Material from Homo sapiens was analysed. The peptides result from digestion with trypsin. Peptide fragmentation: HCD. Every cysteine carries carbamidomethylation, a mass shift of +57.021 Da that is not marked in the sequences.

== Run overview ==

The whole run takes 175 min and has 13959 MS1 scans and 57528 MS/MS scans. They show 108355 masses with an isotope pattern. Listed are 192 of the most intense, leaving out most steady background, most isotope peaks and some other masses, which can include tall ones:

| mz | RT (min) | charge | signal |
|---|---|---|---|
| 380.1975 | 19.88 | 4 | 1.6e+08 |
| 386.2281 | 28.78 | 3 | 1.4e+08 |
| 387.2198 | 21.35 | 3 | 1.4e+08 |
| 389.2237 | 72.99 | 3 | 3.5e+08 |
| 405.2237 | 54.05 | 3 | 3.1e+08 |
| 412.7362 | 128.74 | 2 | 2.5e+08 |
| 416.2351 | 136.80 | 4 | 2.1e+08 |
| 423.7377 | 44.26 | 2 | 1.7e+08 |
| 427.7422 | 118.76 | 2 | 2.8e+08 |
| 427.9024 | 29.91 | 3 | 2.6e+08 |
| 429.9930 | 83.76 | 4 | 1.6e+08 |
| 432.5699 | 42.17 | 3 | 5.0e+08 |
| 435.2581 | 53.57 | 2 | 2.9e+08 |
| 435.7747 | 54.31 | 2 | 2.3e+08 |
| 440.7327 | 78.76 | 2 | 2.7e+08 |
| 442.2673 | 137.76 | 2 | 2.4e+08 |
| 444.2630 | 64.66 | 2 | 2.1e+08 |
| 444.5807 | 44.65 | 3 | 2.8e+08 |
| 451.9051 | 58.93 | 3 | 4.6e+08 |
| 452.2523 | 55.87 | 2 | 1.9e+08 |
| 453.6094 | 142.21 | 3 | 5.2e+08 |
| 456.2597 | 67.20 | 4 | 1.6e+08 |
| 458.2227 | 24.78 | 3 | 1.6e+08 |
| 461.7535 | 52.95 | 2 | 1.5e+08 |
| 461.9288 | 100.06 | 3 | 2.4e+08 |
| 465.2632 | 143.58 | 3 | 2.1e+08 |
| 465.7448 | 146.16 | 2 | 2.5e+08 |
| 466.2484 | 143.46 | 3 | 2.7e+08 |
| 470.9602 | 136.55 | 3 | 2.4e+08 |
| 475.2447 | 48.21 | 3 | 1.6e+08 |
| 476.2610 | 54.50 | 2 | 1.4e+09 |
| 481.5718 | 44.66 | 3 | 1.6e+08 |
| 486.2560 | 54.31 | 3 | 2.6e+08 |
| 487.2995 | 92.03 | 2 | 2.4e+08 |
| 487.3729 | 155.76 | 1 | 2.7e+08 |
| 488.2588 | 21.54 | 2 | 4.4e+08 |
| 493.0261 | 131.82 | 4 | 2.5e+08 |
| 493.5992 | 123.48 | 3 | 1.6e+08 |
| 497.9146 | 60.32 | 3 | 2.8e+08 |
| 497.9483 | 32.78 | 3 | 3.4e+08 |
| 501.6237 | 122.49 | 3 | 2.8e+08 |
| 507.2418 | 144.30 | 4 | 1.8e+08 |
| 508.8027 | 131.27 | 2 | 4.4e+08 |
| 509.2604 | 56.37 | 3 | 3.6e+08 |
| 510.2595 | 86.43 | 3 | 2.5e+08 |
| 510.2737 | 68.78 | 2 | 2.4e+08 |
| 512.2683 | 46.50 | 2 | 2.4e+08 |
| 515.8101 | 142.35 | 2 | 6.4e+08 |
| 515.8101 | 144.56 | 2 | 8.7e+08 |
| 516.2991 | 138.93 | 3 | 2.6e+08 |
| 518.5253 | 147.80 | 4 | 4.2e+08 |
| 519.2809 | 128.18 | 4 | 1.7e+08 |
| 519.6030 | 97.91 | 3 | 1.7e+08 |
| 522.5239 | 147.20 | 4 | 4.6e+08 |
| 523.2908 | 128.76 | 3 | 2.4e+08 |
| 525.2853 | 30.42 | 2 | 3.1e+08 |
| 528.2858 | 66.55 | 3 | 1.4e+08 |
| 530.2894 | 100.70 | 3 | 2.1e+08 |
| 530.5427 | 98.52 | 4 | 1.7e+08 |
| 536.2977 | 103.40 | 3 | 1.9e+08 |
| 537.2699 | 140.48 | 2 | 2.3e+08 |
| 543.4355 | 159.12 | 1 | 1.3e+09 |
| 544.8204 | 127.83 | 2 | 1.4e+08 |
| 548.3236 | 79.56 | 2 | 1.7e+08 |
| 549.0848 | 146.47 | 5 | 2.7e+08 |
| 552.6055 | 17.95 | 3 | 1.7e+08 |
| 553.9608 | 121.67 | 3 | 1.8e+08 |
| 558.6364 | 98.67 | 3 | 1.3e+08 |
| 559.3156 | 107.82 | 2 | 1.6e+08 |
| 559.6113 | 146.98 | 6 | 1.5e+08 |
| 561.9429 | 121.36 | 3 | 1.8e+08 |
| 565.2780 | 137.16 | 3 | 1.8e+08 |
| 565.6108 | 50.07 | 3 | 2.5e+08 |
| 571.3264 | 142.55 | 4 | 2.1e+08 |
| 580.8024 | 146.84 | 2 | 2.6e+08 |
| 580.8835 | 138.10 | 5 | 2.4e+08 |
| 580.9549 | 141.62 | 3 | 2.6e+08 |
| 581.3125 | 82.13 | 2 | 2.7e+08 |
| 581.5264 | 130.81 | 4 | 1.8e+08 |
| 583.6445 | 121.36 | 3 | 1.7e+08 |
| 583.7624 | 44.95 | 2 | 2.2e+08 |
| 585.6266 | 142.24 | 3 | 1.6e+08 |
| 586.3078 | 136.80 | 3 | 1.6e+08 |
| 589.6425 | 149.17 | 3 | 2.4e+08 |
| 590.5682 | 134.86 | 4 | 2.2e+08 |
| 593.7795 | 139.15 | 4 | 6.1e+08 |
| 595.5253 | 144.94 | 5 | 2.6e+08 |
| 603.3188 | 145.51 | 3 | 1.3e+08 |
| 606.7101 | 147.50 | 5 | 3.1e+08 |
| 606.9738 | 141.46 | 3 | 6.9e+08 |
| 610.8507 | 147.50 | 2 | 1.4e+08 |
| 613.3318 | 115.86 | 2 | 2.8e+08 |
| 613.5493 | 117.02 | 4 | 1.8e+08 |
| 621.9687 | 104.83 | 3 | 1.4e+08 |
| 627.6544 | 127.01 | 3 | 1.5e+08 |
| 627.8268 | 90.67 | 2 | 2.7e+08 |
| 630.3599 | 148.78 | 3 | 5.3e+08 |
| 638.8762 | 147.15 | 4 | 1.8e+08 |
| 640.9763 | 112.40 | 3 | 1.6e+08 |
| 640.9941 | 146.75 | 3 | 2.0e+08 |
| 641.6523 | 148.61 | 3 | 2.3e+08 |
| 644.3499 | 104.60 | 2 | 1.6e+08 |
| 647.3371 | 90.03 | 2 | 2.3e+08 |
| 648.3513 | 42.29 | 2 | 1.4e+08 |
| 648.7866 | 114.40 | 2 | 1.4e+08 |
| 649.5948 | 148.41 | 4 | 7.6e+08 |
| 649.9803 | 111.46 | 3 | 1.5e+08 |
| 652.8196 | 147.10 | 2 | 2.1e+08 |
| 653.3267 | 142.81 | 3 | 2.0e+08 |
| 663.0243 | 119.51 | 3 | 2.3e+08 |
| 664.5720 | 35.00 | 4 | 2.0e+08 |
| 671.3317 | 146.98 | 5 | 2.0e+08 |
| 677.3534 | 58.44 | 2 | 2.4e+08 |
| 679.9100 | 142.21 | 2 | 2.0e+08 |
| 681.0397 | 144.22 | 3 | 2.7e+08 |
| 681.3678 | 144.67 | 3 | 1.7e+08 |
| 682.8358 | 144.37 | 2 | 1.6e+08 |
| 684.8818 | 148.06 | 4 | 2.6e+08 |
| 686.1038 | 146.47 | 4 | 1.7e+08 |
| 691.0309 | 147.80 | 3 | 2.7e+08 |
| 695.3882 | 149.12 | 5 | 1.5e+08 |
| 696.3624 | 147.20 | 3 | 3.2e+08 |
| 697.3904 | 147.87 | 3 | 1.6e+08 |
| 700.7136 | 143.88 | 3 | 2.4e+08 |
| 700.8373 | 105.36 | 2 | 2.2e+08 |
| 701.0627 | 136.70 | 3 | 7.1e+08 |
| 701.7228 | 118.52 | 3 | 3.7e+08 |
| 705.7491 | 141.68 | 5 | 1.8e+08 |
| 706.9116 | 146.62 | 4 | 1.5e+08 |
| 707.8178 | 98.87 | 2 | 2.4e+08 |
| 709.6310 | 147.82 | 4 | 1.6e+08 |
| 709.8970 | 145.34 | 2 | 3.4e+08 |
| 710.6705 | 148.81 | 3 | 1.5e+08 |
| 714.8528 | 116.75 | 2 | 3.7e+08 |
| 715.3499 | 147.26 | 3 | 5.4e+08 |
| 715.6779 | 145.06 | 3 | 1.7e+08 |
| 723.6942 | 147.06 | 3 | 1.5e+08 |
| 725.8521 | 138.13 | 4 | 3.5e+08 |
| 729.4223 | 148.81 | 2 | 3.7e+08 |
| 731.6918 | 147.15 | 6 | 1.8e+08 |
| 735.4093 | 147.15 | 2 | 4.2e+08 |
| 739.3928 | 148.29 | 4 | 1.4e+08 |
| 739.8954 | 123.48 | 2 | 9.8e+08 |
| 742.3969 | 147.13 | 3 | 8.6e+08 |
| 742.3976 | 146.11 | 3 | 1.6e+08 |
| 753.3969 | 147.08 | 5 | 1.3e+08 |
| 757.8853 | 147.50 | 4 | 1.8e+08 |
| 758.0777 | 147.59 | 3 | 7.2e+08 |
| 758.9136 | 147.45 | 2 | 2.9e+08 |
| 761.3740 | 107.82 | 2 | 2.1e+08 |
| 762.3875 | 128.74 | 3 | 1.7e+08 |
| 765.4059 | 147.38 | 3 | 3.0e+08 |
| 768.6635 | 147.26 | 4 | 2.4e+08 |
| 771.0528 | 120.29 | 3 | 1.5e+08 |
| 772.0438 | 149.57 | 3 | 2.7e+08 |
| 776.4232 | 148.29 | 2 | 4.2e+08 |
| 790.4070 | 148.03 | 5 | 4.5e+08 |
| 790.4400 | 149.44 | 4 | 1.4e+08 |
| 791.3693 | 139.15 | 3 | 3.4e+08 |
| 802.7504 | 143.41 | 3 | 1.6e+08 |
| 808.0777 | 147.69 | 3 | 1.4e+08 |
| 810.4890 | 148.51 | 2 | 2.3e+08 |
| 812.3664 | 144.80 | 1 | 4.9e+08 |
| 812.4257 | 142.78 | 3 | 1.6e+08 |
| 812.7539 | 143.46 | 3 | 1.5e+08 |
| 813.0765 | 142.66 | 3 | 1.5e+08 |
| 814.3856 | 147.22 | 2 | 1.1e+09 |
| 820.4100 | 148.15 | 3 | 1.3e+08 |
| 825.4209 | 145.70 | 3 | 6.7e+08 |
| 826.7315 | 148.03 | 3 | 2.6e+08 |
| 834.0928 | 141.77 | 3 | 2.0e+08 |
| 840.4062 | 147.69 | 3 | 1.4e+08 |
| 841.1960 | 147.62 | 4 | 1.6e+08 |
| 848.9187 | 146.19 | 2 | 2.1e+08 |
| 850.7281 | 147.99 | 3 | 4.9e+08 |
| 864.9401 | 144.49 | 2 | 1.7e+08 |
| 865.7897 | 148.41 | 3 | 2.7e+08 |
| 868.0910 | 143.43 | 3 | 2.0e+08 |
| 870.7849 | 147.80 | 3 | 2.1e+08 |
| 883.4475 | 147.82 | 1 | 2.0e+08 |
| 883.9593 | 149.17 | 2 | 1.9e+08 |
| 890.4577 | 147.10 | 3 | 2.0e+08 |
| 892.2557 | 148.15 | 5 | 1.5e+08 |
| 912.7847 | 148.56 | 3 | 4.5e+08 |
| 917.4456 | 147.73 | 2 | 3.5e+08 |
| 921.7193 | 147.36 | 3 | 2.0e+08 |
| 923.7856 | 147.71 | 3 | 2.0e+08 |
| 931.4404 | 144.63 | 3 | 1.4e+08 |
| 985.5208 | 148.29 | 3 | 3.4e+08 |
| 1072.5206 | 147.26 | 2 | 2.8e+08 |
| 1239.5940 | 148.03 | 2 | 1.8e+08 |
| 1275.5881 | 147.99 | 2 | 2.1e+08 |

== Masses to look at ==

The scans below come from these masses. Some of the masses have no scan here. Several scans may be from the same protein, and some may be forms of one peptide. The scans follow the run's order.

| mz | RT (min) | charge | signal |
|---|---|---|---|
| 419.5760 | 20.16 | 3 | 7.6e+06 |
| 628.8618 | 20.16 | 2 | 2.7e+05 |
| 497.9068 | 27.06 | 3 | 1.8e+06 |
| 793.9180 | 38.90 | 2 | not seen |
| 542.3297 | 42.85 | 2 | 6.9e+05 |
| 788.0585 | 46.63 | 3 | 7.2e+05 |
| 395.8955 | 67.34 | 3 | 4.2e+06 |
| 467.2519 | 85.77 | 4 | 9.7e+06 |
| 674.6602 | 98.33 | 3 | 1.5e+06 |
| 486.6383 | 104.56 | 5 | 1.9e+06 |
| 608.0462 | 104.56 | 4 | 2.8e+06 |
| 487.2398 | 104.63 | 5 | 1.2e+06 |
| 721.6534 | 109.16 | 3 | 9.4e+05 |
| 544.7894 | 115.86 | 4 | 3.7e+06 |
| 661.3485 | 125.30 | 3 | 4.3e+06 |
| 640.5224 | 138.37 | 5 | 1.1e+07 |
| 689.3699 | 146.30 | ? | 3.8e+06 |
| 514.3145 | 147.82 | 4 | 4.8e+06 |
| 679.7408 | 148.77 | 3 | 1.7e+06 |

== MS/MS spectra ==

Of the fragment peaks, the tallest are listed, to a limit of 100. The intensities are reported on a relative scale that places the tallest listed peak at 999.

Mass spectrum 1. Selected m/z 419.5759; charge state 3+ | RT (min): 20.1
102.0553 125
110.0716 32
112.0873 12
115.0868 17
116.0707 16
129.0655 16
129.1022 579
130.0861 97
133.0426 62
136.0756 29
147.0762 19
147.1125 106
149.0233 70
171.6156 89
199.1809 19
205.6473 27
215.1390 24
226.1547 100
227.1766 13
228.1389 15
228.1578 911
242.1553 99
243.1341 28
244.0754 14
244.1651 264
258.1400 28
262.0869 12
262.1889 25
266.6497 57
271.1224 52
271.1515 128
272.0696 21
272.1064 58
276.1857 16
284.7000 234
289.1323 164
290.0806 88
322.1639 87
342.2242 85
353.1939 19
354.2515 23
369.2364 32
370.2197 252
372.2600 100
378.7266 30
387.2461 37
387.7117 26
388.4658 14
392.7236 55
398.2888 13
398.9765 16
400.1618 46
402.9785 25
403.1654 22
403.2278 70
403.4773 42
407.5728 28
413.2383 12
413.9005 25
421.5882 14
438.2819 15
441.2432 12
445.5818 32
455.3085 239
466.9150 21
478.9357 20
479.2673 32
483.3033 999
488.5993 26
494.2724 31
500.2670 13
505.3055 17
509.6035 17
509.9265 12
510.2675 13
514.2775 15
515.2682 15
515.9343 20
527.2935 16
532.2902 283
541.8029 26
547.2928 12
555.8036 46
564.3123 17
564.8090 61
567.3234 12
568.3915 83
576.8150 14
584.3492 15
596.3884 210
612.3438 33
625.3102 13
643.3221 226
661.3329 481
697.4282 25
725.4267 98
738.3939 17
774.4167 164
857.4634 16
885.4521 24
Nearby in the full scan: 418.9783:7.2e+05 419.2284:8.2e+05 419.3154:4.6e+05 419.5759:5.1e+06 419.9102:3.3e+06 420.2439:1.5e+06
Proposed peptide: GGRVIIECKPK, probability 99%
Annotation:
| m/z | ion |
|---|---|
| 102.0553 | immonium E |
| 112.0873 | immonium R-17 |
| 129.1022 | y_1-18 |
| 130.0861 | y_1-17 |
| 133.0426 | immonium C(cam) |
| 147.1125 | y_1 |
| 199.1809 | internal-II-28 |
| 215.1390 | internal-IE-28 |
| 226.1547 | y_2-18 |
| 227.1766 | internal-II |
| 242.1553 | b_5^2+ |
| 243.1341 | internal-IE |
| 244.1651 | y_2 |
| 262.0869 | internal-EC-28 |
| 266.6497 | y_4^2+ |
| 271.1515 | b_3 |
| 272.0696 | internal-EC-18 |
| 289.1323 | internal-CK |
| 290.0806 | internal-EC |
| 322.1639 | y_5-18^2+ |
| 342.2242 | a_4 |
| 353.1939 | b_4-17 |
| 354.2515 | y_3-18 |
| 370.2197 | b_4 |
| 372.2600 | y_3 |
| 387.7117 | y_6^2+ |
| 403.1654 | internal-IEC |
| 413.9005 | precursor-17^3+ |
| 455.3085 | a_5 |
| 483.3033 | b_5 |
| 514.2775 | y_4-18 |
| 515.2682 | y_4-17 |
| 532.2902 | y_4 |
| 547.2928 | b_10-17^2+ |
| 555.8036 | b_10^2+ |
| 568.3915 | a_6 |
| 596.3884 | b_6 |
| 643.3221 | y_5-18 |
| 661.3329 | y_5 |
| 725.4267 | b_7 |
| 774.4167 | y_6 |
| 857.4634 | a_8 |
| 885.4521 | b_8 |

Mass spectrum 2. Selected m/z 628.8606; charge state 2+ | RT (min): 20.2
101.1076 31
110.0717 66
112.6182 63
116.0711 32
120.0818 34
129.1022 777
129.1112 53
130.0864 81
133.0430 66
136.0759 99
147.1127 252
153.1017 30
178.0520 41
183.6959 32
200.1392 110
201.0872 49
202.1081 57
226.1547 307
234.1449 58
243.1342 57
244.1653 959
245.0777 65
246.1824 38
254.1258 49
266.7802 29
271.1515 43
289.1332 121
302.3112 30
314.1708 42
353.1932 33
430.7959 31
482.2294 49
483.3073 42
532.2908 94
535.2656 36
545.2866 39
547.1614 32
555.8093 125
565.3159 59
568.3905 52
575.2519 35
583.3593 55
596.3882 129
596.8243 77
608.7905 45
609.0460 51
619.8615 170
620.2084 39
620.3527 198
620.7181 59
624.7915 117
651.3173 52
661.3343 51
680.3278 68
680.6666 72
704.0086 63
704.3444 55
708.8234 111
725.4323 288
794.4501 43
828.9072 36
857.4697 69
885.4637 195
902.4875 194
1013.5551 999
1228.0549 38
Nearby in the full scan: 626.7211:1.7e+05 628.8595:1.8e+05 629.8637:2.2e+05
The same neutral mass as scan 1, at another charge and at about the same time. The peaks in common include that scan's b_6, b_7, b_8, b_10^2+, y_1, y_2, y_4 and y_5.
Proposed peptide: GGRVIIECKPK, probability 99%
Annotation:
| m/z | ion |
|---|---|
| 101.1076 | immonium K |
| 129.1022 | y_1-18 |
| 130.0864 | y_1-17 |
| 133.0430 | immonium C(cam) |
| 147.1127 | y_1 |
| 226.1547 | y_2-18 |
| 243.1342 | internal-IE |
| 244.1653 | y_2 |
| 254.1258 | b_3-17 |
| 271.1515 | b_3 |
| 289.1332 | internal-CK |
| 353.1932 | b_4-17 |
| 483.3073 | b_5 |
| 532.2908 | y_4 |
| 555.8093 | b_10^2+ |
| 568.3905 | a_6 |
| 596.3882 | b_6 |
| 619.8615 | precursor-18^2+ |
| 620.3527 | precursor-17^2+ |
| 661.3343 | y_5 |
| 725.4323 | b_7 |
| 857.4697 | a_8 |
| 885.4637 | b_8 |
| 1013.5551 | b_9 |

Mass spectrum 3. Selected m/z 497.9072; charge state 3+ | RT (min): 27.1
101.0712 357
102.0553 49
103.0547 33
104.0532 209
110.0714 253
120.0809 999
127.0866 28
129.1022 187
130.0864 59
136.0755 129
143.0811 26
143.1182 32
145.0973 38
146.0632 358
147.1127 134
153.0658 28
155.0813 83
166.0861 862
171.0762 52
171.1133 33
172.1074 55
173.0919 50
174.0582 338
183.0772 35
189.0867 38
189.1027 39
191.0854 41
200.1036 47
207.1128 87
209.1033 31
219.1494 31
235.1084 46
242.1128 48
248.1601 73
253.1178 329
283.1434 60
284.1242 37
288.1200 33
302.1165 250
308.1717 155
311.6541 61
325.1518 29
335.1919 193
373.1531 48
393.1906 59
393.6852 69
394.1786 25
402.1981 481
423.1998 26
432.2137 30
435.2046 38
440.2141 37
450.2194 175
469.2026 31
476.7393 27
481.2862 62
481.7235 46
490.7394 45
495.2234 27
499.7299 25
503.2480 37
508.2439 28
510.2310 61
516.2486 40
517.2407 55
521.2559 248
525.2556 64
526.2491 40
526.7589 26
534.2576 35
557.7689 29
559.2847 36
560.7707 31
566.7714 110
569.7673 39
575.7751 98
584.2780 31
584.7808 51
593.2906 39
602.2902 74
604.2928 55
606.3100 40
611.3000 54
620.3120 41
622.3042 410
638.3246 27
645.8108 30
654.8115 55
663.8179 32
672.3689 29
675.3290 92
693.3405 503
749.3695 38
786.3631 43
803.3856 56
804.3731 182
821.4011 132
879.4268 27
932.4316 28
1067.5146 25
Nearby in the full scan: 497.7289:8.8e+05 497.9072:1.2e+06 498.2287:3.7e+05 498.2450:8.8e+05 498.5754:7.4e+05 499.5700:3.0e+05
Proposed peptide: VAHSDKPGSTSTASF, probability 99%
Annotation:
| m/z | ion |
|---|---|
| 110.0714 | immonium H |
| 120.0809 | immonium F |
| 143.1182 | a_2 |
| 166.0861 | y_1 |
| 171.1133 | b_2 |
| 189.1027 | b_4-18^2+ |
| 235.1084 | y_2-18 |
| 242.1128 | internal-PGS |
| 253.1178 | y_2 |
| 308.1717 | b_3 |
| 440.2141 | b_9^2+ |
| 490.7394 | b_10^2+ |
| 510.2310 | b_5 |
| 525.2556 | b_11-18^2+ |
| 534.2576 | b_11^2+ |
| 575.7751 | b_12-18^2+ |
| 584.7808 | b_12^2+ |
| 611.3000 | b_13-18^2+ |
| 620.3120 | b_13^2+ |
| 638.3246 | b_6 |
| 654.8115 | b_14-18^2+ |
| 663.8179 | b_14^2+ |
| 879.4268 | b_9 |
| 1067.5146 | b_11 |

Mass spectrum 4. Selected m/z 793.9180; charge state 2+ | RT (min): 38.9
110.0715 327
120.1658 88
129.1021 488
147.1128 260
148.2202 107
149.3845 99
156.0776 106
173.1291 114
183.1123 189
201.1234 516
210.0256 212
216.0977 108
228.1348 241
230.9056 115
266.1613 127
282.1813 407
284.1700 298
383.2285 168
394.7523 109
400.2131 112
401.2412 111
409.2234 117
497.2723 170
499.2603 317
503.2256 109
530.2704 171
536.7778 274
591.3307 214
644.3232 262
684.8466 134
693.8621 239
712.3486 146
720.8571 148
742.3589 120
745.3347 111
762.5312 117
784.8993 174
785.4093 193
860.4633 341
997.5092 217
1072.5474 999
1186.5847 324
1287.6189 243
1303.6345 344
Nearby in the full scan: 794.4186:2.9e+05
Proposed peptide: VTVTNPDTGRYVHK, probability 99%
Annotation:
| m/z | ion |
|---|---|
| 110.0715 | immonium H |
| 129.1021 | y_1-18 |
| 147.1128 | y_1 |
| 173.1291 | a_2 |
| 183.1123 | b_2-18 |
| 201.1234 | b_2 |
| 216.0977 | internal-TN |
| 266.1613 | y_2-18 |
| 282.1813 | b_3-18 |
| 284.1700 | y_2 |
| 383.2285 | b_4-18 |
| 401.2412 | b_4 |
| 497.2723 | b_5-18 |
| 536.7778 | y_9^2+ |
| 644.3232 | y_11^2+ |
| 684.8466 | y_12-18^2+ |
| 693.8621 | y_12^2+ |
| 712.3486 | b_13-17^2+ |
| 720.8571 | b_13^2+ |
| 784.8993 | precursor-18^2+ |
| 785.4093 | precursor-17^2+ |
| 860.4633 | y_7 |
| 1072.5474 | y_9 |
| 1186.5847 | y_10 |
| 1287.6189 | y_11 |
| 1303.6345 | b_12 |

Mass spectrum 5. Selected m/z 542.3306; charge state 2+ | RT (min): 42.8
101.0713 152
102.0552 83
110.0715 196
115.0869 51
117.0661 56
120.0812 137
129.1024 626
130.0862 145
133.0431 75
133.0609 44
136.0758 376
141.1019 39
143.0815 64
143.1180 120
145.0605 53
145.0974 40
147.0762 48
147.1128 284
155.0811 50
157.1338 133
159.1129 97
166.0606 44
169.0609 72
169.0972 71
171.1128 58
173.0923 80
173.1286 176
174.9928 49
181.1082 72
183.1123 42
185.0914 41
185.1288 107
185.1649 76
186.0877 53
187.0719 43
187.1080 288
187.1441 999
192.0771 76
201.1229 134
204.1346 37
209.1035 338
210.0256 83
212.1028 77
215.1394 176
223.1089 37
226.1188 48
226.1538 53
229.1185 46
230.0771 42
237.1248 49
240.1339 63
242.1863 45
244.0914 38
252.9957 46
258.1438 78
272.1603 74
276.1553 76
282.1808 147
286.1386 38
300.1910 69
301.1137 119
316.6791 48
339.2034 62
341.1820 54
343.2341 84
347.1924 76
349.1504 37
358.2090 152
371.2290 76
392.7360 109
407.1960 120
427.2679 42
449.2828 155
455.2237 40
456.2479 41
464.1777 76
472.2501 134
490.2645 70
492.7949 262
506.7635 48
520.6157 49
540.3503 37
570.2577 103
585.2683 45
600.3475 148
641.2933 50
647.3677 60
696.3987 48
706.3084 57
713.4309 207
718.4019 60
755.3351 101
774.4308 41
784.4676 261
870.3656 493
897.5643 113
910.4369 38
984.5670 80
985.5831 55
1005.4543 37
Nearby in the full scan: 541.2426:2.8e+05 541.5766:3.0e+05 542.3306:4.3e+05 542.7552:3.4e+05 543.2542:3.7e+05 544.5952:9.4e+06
Proposed peptide: VSLALKNPNK, probability 99%
Annotation:
| m/z | ion |
|---|---|
| 129.1024 | y_1-18 |
| 130.0862 | y_1-17 |
| 147.1128 | y_1 |
| 159.1129 | a_2 |
| 169.0972 | b_2-18 |
| 187.1080 | b_2 |
| 272.1603 | internal-SLA |
| 282.1808 | b_3-18 |
| 300.1910 | b_3 |
| 341.1820 | y_3-17 |
| 343.2341 | a_4 |
| 358.2090 | y_3 |
| 371.2290 | b_4 |
| 392.7360 | y_7^2+ |
| 427.2679 | internal-ALKN |
| 449.2828 | y_8^2+ |
| 455.2237 | y_4-17 |
| 472.2501 | y_4 |
| 492.7949 | y_9^2+ |
| 600.3475 | y_5 |
| 696.3987 | y_6-17 |
| 713.4309 | y_6 |
| 784.4676 | y_7 |

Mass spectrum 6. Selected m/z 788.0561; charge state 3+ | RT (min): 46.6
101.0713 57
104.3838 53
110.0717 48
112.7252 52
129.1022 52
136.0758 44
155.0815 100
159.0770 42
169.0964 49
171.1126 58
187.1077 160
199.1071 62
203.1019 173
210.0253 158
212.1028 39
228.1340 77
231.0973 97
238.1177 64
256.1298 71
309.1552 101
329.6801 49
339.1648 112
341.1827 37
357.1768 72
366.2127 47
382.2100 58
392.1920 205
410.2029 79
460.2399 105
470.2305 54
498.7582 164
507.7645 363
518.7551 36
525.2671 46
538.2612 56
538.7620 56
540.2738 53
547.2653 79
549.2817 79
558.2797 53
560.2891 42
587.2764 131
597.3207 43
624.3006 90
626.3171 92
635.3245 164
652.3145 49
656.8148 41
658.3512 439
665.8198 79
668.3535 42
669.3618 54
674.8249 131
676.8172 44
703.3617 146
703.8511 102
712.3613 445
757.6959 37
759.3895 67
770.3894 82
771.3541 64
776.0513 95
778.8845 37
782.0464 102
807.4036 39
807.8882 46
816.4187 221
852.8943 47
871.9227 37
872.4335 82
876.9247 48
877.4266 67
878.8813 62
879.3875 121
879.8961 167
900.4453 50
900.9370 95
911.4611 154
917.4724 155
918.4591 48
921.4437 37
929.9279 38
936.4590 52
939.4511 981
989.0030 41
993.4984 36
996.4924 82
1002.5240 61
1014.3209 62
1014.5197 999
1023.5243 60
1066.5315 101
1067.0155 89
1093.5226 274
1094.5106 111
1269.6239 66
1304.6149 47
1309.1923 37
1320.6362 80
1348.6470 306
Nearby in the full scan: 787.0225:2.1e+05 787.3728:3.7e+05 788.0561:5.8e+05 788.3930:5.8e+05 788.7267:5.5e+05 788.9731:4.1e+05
Proposed peptide: TEEARPSPAPGPGTPTGTPTRTPS, probability 99%
Annotation:
| m/z | ion |
|---|---|
| 155.0815 | internal-PG |
| 159.0770 | internal-GT |
| 169.0964 | internal-PA |
| 171.1126 | internal-TP-28 |
| 199.1071 | internal-TP |
| 203.1019 | y_2 |
| 212.1028 | internal-GPG |
| 231.0973 | b_2 |
| 238.1177 | internal-SPA-18 |
| 256.1298 | internal-SPA |
| 309.1552 | internal-PGPG |
| 329.6801 | y_6^2+ |
| 357.1768 | internal-GTPT |
| 410.2029 | internal-PGPGT |
| 470.2305 | b_9^2+ |
| 498.7582 | y_10-18^2+ |
| 507.7645 | y_10^2+ |
| 518.7551 | b_10^2+ |
| 538.2612 | b_11-18^2+ |
| 538.7620 | b_11-18^2+ iso1 |
| 547.2653 | b_11^2+ |
| 549.2817 | y_11-18^2+ |
| 558.2797 | y_11^2+ |
| 587.2764 | b_5 |
| 624.3006 | b_13^2+ |
| 626.3171 | y_13-18^2+ |
| 635.3245 | y_13^2+ |
| 658.3512 | y_6 |
| 665.8198 | b_14-18^2+ |
| 674.8249 | b_14^2+ |
| 703.3617 | y_15-18^2+ |
| 703.8511 | y_15-17^2+ |
| 712.3613 | y_15^2+ |
| 759.3895 | y_7 |
| 771.3541 | b_7 |
| 782.0464 | precursor-18^3+ |
| 816.4187 | y_8 |
| 900.4453 | y_9-17 |
| 911.4611 | a_9 |
| 917.4724 | y_9 |
| 921.4437 | b_9-18 |
| 939.4511 | b_9 |
| 993.4984 | y_21-17^2+ |
| 1014.5197 | y_10 |
| 1066.5315 | y_22^2+ |
| 1093.5226 | b_11 |
| 1348.6470 | b_14 |

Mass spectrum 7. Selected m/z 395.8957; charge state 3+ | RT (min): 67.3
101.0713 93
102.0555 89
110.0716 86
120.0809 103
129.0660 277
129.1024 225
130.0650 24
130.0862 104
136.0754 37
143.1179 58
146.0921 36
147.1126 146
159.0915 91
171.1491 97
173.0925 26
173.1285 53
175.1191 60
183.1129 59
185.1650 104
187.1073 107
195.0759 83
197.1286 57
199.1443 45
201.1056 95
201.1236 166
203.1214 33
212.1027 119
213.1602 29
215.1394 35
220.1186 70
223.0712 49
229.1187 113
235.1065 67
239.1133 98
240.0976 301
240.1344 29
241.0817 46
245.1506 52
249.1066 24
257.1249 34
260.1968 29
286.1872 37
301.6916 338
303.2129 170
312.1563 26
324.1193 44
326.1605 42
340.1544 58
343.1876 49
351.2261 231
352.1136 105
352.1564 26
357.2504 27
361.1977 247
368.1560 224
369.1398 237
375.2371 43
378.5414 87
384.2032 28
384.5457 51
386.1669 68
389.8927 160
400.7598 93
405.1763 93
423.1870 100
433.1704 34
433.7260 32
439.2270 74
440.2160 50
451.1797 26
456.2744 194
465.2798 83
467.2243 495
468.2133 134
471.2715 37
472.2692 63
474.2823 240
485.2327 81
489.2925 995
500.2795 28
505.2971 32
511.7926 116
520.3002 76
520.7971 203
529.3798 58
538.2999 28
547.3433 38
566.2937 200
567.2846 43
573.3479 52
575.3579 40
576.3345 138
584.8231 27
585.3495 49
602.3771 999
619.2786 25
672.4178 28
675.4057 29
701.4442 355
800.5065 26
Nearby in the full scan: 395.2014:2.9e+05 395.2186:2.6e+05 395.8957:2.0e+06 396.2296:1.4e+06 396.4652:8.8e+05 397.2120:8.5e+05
Proposed peptide: QQEVVLWRK, probability 99%
Annotation:
| m/z | ion |
|---|---|
| 101.0713 | a_1 |
| 102.0555 | immonium E |
| 129.1024 | y_1-18 |
| 130.0862 | y_1-17 |
| 147.1126 | y_1 |
| 159.0915 | immonium W |
| 171.1491 | internal-VV-28 |
| 185.1650 | internal-VL-28 |
| 199.1443 | internal-VV |
| 201.1236 | internal-EV-28 |
| 213.1602 | internal-VL |
| 229.1187 | internal-EV |
| 239.1133 | b_2-18 |
| 240.0976 | b_2-17 |
| 245.1506 | y_3^2+ |
| 257.1249 | b_2 |
| 286.1872 | y_2-17 |
| 301.6916 | y_4^2+ |
| 303.2129 | y_2 |
| 343.1876 | internal-WR |
| 351.2261 | y_5^2+ |
| 368.1560 | b_3-18 |
| 369.1398 | b_3-17 |
| 386.1669 | b_3 |
| 389.8927 | precursor-18^3+ |
| 400.7598 | y_6^2+ |
| 456.2744 | y_7-18^2+ |
| 465.2798 | y_7^2+ |
| 467.2243 | b_4-18 |
| 468.2133 | b_4-17 |
| 472.2692 | y_3-17 |
| 485.2327 | b_4 |
| 489.2925 | y_3 |
| 520.3002 | y_8-18^2+ |
| 520.7971 | y_8-17^2+ |
| 566.2937 | b_5-18 |
| 585.3495 | y_4-17 |
| 602.3771 | y_4 |
| 701.4442 | y_5 |
| 800.5065 | y_6 |

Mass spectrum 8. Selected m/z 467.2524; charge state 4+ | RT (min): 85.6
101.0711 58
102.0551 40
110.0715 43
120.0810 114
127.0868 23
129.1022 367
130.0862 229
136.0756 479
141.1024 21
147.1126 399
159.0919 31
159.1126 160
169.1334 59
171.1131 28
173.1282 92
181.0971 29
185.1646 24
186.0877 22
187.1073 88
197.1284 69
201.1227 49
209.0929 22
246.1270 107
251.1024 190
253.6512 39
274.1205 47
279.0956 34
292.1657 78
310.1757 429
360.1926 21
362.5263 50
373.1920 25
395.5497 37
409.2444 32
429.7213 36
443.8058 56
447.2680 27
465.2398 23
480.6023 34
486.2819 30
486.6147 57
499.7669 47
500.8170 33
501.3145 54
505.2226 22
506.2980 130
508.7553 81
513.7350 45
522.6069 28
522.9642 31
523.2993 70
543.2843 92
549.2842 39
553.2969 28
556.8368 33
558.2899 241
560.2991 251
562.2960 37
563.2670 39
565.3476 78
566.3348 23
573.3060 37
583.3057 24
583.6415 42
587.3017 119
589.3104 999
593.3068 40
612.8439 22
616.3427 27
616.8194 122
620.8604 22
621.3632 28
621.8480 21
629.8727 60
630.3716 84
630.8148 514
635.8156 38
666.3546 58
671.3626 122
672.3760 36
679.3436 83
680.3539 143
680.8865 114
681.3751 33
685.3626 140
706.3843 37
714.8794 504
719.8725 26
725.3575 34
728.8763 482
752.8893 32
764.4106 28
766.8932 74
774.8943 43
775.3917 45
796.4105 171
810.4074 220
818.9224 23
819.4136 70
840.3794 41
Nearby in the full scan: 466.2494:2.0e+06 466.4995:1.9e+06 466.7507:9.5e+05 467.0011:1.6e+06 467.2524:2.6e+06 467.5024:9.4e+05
Proposed peptide: VSLNCRARASPFPVYK selected as M+1, probability 99%
Annotation:
| m/z | ion |
|---|---|
| 120.0810 | immonium F |
| 129.1022 | y_1-18 |
| 130.0862 | y_1-17 |
| 136.0756 | immonium Y |
| 147.1126 | y_1 |
| 159.1126 | a_2 |
| 169.1334 | internal-PV-28 |
| 173.1282 | internal-SL-28 |
| 187.1073 | b_2 |
| 197.1284 | internal-PV |
| 201.1227 | internal-SL |
| 253.6512 | y_4^2+ |
| 292.1657 | y_2-18 |
| 310.1757 | y_2 |
| 360.1926 | internal-PVY |
| 409.2444 | y_3 |
| 506.2980 | y_4 |
| 522.6069 | y_13^3+ |
| 549.2842 | b_10-18^2+ |
| 558.2899 | b_10^2+ |
| 560.2991 | y_14^3+ |
| 589.3104 | y_15^3+ |
| 680.3539 | b_12^2+ |
| 719.8725 | b_13-18^2+ |
| 728.8763 | b_13^2+ |
| 774.8943 | y_13-17^2+ |
| 775.3917 | y_13-17^2+ iso1 |

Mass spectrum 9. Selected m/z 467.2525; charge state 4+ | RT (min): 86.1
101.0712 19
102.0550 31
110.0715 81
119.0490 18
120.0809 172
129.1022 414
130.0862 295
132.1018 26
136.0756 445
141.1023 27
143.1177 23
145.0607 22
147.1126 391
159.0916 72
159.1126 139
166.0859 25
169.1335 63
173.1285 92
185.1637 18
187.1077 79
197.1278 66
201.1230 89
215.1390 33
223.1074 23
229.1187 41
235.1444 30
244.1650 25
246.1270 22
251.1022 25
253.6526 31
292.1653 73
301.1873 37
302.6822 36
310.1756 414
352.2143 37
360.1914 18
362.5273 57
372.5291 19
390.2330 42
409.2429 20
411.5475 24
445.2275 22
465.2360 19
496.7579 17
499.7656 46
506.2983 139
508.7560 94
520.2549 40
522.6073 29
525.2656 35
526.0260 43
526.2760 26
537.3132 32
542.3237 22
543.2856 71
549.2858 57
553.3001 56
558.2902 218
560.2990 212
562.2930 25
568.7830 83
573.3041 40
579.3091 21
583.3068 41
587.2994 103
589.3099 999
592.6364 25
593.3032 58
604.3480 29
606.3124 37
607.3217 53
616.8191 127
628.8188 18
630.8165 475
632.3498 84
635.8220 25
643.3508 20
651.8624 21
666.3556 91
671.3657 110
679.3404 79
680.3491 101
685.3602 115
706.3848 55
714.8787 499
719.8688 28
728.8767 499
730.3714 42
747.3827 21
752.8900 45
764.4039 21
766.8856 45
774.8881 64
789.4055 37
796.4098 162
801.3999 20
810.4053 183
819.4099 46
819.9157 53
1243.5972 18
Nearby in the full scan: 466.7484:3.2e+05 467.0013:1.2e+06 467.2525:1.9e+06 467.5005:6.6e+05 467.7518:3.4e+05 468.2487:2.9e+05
Proposed peptide: VSLNCRARASPFPVYK selected as M+1, probability 99%
Annotation:
| m/z | ion |
|---|---|
| 120.0809 | immonium F |
| 129.1022 | y_1-18 |
| 130.0862 | y_1-17 |
| 136.0756 | immonium Y |
| 147.1126 | y_1 |
| 159.1126 | a_2 |
| 169.1335 | internal-PV-28 |
| 173.1285 | internal-SL-28 |
| 187.1077 | b_2 |
| 197.1278 | internal-PV |
| 201.1230 | internal-SL |
| 253.6526 | y_4^2+ |
| 292.1653 | y_2-18 |
| 310.1756 | y_2 |
| 360.1914 | internal-PVY |
| 372.5291 | b_10^3+ |
| 409.2429 | y_3 |
| 506.2983 | y_4 |
| 522.6073 | y_13^3+ |
| 549.2858 | b_10-18^2+ |
| 558.2902 | b_10^2+ |
| 560.2990 | y_14^3+ |
| 589.3099 | y_15^3+ |
| 680.3491 | b_12^2+ |
| 719.8688 | b_13-18^2+ |
| 728.8767 | b_13^2+ |
| 730.3714 | b_6 |
| 774.8881 | y_13-17^2+ |
| 801.3999 | b_7 |

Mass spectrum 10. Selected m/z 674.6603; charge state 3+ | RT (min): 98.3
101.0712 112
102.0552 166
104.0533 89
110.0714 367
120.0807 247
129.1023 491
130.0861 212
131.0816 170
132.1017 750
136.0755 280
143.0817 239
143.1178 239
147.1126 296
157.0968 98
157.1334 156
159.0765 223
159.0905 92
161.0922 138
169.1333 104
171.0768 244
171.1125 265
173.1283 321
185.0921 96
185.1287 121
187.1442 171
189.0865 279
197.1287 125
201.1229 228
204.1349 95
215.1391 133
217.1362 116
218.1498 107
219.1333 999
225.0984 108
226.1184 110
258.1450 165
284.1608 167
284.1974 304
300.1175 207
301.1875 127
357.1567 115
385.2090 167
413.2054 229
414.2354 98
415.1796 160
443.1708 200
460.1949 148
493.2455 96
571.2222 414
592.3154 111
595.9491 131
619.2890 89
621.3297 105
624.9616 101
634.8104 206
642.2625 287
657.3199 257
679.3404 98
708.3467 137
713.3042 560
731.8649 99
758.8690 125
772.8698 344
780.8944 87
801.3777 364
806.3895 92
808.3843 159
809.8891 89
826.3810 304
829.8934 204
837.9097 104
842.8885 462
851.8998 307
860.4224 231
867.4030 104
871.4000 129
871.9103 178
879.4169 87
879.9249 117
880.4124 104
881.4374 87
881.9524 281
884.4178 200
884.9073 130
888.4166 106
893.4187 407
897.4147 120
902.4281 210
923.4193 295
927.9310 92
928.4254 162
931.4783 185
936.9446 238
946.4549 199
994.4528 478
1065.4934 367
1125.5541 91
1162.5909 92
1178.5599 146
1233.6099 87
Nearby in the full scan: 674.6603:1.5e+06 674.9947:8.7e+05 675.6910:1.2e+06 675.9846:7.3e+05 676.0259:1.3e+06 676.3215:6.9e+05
Proposed peptide: SMSHQAAIASQRFEGTTSL, probability 99%
Annotation:
| m/z | ion |
|---|---|
| 101.0712 | immonium Q |
| 102.0552 | immonium E |
| 104.0533 | immonium M |
| 110.0714 | immonium H |
| 120.0807 | immonium F |
| 132.1017 | y_1 |
| 201.1229 | y_2-18 |
| 219.1333 | y_2 |
| 357.1567 | b_7^2+ |
| 443.1708 | b_4 |
| 571.2222 | b_5 |
| 634.8104 | b_12^2+ |
| 642.2625 | b_6 |
| 708.3467 | b_13^2+ |
| 713.3042 | b_7 |
| 772.8698 | b_14^2+ |
| 801.3777 | b_15^2+ |
| 808.3843 | b_8-18 |
| 826.3810 | b_8 |
| 842.8885 | b_16-18^2+ |
| 851.8998 | b_16^2+ |
| 879.4169 | b_9-18 |
| 897.4147 | b_9 |
| 902.4281 | b_17^2+ |
| 936.9446 | b_18-18^2+ |
| 1125.5541 | y_10 |

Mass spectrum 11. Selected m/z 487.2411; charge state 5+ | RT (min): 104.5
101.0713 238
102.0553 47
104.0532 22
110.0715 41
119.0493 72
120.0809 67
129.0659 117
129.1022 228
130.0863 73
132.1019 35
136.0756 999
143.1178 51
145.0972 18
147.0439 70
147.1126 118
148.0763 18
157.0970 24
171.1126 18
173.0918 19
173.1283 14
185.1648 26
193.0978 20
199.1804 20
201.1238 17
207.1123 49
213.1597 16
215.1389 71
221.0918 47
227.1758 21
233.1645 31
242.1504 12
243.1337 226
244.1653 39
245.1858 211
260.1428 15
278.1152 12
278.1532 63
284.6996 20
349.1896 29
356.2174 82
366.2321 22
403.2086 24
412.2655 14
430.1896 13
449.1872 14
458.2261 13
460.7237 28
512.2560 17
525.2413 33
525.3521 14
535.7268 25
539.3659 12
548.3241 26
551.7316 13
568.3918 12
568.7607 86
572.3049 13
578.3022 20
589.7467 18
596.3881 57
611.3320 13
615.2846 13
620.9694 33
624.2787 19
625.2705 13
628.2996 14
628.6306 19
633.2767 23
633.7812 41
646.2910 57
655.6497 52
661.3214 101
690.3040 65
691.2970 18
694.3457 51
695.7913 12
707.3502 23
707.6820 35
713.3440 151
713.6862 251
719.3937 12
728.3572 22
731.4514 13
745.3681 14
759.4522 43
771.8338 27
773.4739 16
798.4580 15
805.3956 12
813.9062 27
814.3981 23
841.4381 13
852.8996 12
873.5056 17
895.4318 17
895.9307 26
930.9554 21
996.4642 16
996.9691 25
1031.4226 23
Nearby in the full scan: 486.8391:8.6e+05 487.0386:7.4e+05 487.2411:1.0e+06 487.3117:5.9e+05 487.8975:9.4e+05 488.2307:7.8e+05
Proposed peptide: GAYGVVRLAYNESEDRHYAMK selected as M+3, probability 99%
Annotation:
| m/z | ion |
|---|---|
| 101.0713 | a_2 |
| 102.0553 | immonium E |
| 104.0532 | immonium M |
| 110.0715 | immonium H |
| 129.0659 | b_2 |
| 129.1022 | y_1-18 |
| 130.0863 | y_1-17 |
| 136.0756 | immonium Y |
| 147.1126 | y_1 |
| 157.0970 | internal-GV |
| 193.0978 | internal-YG-28 |
| 221.0918 | internal-YG |
| 260.1428 | y_2-18 |
| 278.1152 | internal-YN |
| 278.1532 | y_2 |
| 349.1896 | y_3 |
| 403.2086 | y_6^2+ |
| 412.2655 | internal-GVVR |
| 460.7237 | y_7^2+ |
| 512.2560 | y_4 |
| 525.2413 | y_8^2+ |
| 568.7607 | y_9^2+ |
| 624.2787 | y_10-18^2+ |
| 628.2996 | y_15^3+ |
| 628.6306 | y_15^3+ iso1 |
| 633.2767 | y_10^2+ |
| 633.7812 | y_10^2+ iso1 |
| 661.3214 | y_16^3+ |
| 690.3040 | y_11^2+ |
| 771.8338 | y_12^2+ |
| 798.4580 | b_8-18 |

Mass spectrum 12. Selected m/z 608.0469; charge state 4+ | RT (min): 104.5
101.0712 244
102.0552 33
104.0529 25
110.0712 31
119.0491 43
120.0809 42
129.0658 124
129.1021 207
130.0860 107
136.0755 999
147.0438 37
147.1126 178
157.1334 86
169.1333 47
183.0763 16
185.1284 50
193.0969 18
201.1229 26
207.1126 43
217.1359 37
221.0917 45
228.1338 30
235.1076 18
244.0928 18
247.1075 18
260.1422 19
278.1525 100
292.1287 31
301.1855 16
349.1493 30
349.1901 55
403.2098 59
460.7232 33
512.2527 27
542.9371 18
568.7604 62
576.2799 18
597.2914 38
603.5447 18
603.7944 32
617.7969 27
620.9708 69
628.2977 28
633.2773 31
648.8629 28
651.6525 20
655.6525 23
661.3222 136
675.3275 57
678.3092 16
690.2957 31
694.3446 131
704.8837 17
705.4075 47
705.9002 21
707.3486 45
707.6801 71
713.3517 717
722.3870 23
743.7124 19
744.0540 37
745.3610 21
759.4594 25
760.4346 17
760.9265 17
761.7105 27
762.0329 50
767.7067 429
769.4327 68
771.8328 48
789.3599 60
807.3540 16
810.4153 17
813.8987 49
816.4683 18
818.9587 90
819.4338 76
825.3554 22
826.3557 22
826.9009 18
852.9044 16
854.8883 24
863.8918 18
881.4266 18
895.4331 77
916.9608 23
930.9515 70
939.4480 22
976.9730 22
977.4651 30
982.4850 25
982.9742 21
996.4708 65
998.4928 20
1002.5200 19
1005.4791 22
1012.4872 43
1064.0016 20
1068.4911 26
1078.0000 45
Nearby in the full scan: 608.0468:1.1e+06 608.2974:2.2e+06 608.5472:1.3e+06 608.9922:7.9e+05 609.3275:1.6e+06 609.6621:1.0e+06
Proposed peptide: GAYGVVRLAYNESEDRHYAMK, probability 99%
Annotation:
| m/z | ion |
|---|---|
| 101.0712 | a_2 |
| 102.0552 | immonium E |
| 104.0529 | immonium M |
| 110.0712 | immonium H |
| 129.0658 | b_2 |
| 129.1021 | y_1-18 |
| 130.0860 | y_1-17 |
| 136.0755 | immonium Y |
| 147.1126 | y_1 |
| 157.1334 | internal-LA-28 |
| 185.1284 | internal-LA |
| 193.0969 | internal-YG-28 |
| 207.1126 | internal-AY-28 |
| 221.0917 | internal-YG |
| 235.1076 | internal-AY |
| 244.0928 | internal-NE |
| 260.1422 | y_2-18 |
| 278.1525 | y_2 |
| 292.1287 | b_3 |
| 349.1493 | b_4 |
| 349.1901 | y_3 |
| 403.2098 | y_6^2+ |
| 460.7232 | y_7^2+ |
| 512.2527 | y_4 |
| 568.7604 | y_9^2+ |
| 603.5447 | precursor-18^4+ |
| 603.7944 | precursor-17^4+ |
| 628.2977 | y_15^3+ |
| 633.2773 | y_10^2+ |
| 661.3222 | y_16^3+ |
| 713.3517 | y_18^3+ |
| 767.7067 | y_19^3+ |
| 771.8328 | y_12^2+ |
| 807.3540 | y_13^2+ |
| 816.4683 | b_8 |
| 854.8883 | y_14-18^2+ |
| 863.8918 | y_14^2+ |
| 982.9742 | y_16-17^2+ |

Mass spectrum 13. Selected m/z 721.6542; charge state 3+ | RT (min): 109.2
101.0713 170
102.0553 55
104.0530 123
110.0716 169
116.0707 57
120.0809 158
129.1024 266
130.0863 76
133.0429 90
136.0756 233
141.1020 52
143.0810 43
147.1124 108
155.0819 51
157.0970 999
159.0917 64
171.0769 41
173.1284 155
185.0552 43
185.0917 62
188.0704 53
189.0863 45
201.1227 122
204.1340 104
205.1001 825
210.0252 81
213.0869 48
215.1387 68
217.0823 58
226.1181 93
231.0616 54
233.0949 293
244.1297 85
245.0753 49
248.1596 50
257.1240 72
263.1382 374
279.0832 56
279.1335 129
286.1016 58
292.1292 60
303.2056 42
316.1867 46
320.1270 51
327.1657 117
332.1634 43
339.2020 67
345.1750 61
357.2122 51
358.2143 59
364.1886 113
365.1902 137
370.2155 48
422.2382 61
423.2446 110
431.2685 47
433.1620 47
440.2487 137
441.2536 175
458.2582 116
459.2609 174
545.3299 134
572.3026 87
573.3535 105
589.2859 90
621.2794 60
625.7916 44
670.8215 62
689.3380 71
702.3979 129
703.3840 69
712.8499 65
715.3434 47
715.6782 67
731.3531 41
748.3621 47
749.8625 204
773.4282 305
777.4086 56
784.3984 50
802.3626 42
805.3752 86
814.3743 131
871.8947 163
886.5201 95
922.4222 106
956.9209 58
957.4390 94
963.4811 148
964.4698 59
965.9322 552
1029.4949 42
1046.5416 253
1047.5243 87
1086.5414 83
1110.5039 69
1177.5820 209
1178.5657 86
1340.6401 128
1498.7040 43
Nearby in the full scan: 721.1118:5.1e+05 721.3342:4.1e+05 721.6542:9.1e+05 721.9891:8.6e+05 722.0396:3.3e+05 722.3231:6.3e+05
Proposed peptide: TMSTDEGTYMCIAENRVGK, probability 99%
Annotation:
| m/z | ion |
|---|---|
| 102.0553 | immonium E |
| 104.0530 | immonium M |
| 129.1024 | y_1-18 |
| 130.0863 | y_1-17 |
| 133.0429 | immonium C(cam) |
| 136.0756 | immonium Y |
| 147.1124 | y_1 |
| 157.0970 | internal-VG |
| 171.0769 | internal-ST-18 |
| 189.0863 | internal-ST |
| 204.1340 | y_2 |
| 205.1001 | a_2 |
| 217.0823 | internal-TD |
| 233.0949 | b_2 |
| 245.0753 | internal-DE |
| 292.1292 | a_3 |
| 303.2056 | y_3 |
| 320.1270 | b_3 |
| 573.3535 | y_5 |
| 589.2859 | y_10^2+ |
| 670.8215 | y_11^2+ |
| 702.3979 | y_6 |
| 712.8499 | y_12-17^2+ |
| 749.8625 | y_13^2+ |
| 773.4282 | y_7 |
| 805.3752 | y_14-18^2+ |
| 814.3743 | y_14^2+ |
| 871.8947 | y_15^2+ |
| 886.5201 | y_8 |
| 922.4222 | y_16^2+ |
| 956.9209 | y_17-18^2+ |
| 957.4390 | y_17-17^2+ |
| 965.9322 | y_17^2+ |
| 1029.4949 | y_9-17 |
| 1046.5416 | y_9 |
| 1177.5820 | y_10 |
| 1340.6401 | y_11 |
| 1498.7040 | y_13 |

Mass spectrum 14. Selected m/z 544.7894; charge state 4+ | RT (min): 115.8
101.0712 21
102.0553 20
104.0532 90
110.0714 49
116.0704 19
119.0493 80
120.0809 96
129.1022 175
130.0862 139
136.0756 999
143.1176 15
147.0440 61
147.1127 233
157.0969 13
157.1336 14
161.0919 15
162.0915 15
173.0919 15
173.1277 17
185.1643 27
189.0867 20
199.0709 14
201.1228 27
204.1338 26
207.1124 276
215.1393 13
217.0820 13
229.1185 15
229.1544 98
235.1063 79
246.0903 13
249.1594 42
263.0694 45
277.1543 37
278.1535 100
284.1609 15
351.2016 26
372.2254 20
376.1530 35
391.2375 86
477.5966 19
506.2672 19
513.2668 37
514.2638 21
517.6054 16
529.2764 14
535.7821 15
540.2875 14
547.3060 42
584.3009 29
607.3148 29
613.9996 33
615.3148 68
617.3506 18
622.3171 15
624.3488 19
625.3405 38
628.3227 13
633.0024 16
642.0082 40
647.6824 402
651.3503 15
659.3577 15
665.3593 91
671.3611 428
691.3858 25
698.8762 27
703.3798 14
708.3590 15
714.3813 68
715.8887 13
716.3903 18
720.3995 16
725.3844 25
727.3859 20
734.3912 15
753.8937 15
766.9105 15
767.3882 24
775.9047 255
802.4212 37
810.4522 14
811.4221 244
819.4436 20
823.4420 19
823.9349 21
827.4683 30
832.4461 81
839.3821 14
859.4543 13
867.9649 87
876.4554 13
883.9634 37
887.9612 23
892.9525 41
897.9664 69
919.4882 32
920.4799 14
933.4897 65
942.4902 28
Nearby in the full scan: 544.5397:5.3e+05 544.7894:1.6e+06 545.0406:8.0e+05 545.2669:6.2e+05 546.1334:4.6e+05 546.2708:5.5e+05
Proposed peptide: YATAEIRRHLANATTDLMK selected as M+1, probability 99%
Annotation:
| m/z | ion |
|---|---|
| 102.0553 | immonium E |
| 104.0532 | immonium M |
| 110.0714 | immonium H |
| 129.1022 | y_1-18 |
| 130.0862 | y_1-17 |
| 136.0756 | immonium Y |
| 147.1127 | y_1 |
| 173.0919 | internal-AT |
| 189.0867 | internal-TD-28 |
| 199.0709 | internal-TD-18 |
| 201.1228 | internal-DL-28 |
| 207.1124 | a_2 |
| 217.0820 | internal-TD |
| 229.1185 | internal-DL |
| 235.1063 | b_2 |
| 278.1535 | y_2 |
| 391.2375 | y_3 |
| 506.2672 | y_4 |
| 540.2875 | precursor-17^4+ |
| 547.3060 | y_14^3+ |
| 607.3148 | y_5 |
| 613.9996 | y_16^3+ |
| 647.6824 | y_17^3+ |
| 671.3611 | y_18^3+ |
| 698.8762 | b_12^2+ |
| 708.3590 | y_6 |
| 725.3844 | b_13-18^2+ |
| 734.3912 | b_13^2+ |
| 775.9047 | b_14-18^2+ |
| 876.4554 | y_15-17^2+ |
| 892.9525 | b_16^2+ |

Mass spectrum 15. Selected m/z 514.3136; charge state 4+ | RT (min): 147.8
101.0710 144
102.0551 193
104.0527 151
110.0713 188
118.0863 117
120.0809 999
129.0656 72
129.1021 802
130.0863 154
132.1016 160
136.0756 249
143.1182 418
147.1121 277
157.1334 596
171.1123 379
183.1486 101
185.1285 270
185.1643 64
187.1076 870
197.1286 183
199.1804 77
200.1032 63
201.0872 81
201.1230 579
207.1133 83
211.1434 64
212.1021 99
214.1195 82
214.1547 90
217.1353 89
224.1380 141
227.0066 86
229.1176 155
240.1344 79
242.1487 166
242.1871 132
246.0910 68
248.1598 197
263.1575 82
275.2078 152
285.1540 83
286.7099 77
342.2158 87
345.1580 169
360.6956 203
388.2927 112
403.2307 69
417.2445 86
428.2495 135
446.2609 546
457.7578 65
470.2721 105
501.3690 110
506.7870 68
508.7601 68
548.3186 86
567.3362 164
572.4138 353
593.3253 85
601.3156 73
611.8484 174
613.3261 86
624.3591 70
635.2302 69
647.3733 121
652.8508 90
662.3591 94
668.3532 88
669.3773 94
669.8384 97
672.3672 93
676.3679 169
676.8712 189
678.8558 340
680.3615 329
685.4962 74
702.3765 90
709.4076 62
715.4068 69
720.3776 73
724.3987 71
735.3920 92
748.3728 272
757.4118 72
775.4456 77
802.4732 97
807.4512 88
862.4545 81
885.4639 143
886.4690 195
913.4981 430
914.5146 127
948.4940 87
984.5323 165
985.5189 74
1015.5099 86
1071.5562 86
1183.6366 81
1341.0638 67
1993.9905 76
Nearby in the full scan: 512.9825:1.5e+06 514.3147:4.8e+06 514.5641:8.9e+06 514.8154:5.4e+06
Proposed peptide: QLLPLERVYQEIAILKK, probability 99%
Annotation:
| m/z | ion |
|---|---|
| 101.0710 | a_1 |
| 102.0551 | immonium E |
| 129.1021 | y_1-18 |
| 130.0863 | y_1-17 |
| 136.0756 | immonium Y |
| 147.1121 | y_1 |
| 214.1547 | a_2 |
| 224.1380 | b_2-18 |
| 242.1487 | b_2 |
| 275.2078 | y_2 |
| 286.7099 | y_5^2+ |
| 388.2927 | y_3 |
| 417.2445 | b_7-17^2+ |
| 501.3690 | y_4 |
| 548.3186 | b_9-17^2+ |
| 567.3362 | y_14^3+ |
| 572.4138 | y_5 |
| 611.8484 | b_10-18^2+ |
| 676.3679 | b_11-18^2+ |
| 676.8712 | b_11-17^2+ |
| 685.4962 | y_6 |

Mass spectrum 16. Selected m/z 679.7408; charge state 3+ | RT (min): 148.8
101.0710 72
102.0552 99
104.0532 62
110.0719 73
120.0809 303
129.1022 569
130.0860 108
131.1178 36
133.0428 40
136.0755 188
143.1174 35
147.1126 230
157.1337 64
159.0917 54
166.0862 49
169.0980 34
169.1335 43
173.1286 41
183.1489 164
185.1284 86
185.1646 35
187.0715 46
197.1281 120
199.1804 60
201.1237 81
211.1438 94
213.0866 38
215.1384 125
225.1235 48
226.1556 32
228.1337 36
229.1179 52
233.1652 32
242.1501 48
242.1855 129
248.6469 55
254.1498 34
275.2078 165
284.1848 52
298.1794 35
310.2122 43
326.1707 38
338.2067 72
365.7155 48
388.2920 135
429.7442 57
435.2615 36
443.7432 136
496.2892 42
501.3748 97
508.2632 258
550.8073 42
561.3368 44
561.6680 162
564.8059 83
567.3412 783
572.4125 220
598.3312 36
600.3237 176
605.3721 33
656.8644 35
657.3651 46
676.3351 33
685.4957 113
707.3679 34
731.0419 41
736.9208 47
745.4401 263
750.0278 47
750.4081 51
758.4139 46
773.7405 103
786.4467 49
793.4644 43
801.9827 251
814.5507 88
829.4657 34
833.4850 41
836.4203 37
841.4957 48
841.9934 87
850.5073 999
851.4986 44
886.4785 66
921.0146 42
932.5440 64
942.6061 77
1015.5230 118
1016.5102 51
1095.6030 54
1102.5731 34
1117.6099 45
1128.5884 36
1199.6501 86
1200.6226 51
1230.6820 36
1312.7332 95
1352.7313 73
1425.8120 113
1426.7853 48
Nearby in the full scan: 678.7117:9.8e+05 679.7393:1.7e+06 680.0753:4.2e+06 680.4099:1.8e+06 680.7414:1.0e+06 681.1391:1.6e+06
Against scan 15, this peptide measures about 17.02 Da lighter. Shared peaks include that scan's y_1, y_2, y_3, y_4, y_5, y_6 and y_14^3+. Shifted by that mass: that scan's b_2 to 225.1235.
Proposed peptide: [-17.0265]-QLLPLERVYQEIAILKK, probability 99%
Annotation:
| m/z | ion |
|---|---|
| 101.0710 | immonium Q |
| 102.0552 | immonium E |
| 129.1022 | y_1-18 |
| 130.0860 | y_1-17 |
| 136.0755 | immonium Y |
| 147.1126 | y_1 |
| 197.1281 | a_2 |
| 225.1235 | b_2 |
| 275.2078 | y_2 |
| 310.2122 | a_3 |
| 338.2067 | b_3 |
| 388.2920 | y_3 |
| 435.2615 | b_4 |
| 496.2892 | internal-PLER |
| 501.3748 | y_4 |
| 567.3412 | y_14^3+ |
| 572.4125 | y_5 |
| 685.4957 | y_6 |
| 736.9208 | y_12-17^2+ |
| 745.4401 | y_12^2+ |
| 758.4139 | internal-PLERVY |
| 793.4644 | y_13-17^2+ |
| 801.9827 | y_13^2+ |
| 833.4850 | b_7 |
| 841.4957 | y_14-18^2+ |
| 841.9934 | y_14-17^2+ |
| 850.5073 | y_14^2+ |
| 942.6061 | y_8 |
| 1352.7313 | b_11 |

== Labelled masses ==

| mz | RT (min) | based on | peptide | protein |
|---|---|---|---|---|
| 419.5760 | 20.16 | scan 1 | GGRVIIECKPK | CNTN1 |
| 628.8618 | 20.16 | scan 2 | GGRVIIECKPK | CNTN1 |
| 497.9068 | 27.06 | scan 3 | VAHSDKPGSTSTASF | VAPA |
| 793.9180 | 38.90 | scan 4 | VTVTNPDTGRYVHK | CNTN1 |
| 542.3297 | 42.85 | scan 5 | VSLALKNPNK | VPS26B |
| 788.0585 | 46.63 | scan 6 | TEEARPSPAPGPGTPTGTPTRTPS | TBC1D10B |
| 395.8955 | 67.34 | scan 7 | QQEVVLWRK | VPS26B |
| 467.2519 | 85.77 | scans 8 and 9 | VSLNCRARASPFPVYK selected as M+1 | CNTN1 |
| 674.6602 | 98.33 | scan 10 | SMSHQAAIASQRFEGTTSL | VPS26B |
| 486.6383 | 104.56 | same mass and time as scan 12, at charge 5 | GAYGVVRLAYNESEDRHYAMK | CAMKK1 |
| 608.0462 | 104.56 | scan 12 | GAYGVVRLAYNESEDRHYAMK | CAMKK1 |
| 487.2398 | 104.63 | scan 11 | GAYGVVRLAYNESEDRHYAMK selected as M+3 | CAMKK1 |
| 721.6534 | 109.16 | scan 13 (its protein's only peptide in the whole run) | TMSTDEGTYMCIAENRVGK | ROBO2 (rests on one peptide) |
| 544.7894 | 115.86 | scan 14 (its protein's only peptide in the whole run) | YATAEIRRHLANATTDLMK selected as M+1 | GDAP1L1 (rests on one peptide) |
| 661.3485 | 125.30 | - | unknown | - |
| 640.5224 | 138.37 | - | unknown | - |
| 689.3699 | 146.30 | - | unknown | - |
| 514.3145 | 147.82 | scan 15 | QLLPLERVYQEIAILKK | CAMKK1 |
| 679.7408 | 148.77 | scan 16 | [-17.0265]-QLLPLERVYQEIAILKK | CAMKK1 |

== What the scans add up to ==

- Scans 1, 2, 4, 8 and 9: 3 peptides of Contactin-1 (CNTN1, Q12860). These scans cover residues 61-76, 429-439 and 757-770 of its 1018 residues.
- Scans 5, 7 and 10: 3 peptides of Vacuolar protein sorting-associated protein 26B (VPS26B, Q4G0F5). These scans cover residues 50-59, 287-295 and 302-320 of its 336 residues.
- Scans 11, 12, 15 and 16: 2 peptides of Calcium/calmodulin-dependent protein kinase kinase 1 (CAMKK1, Q8N5S9). These scans cover residues 137-157 and 189-205 of its 505 residues.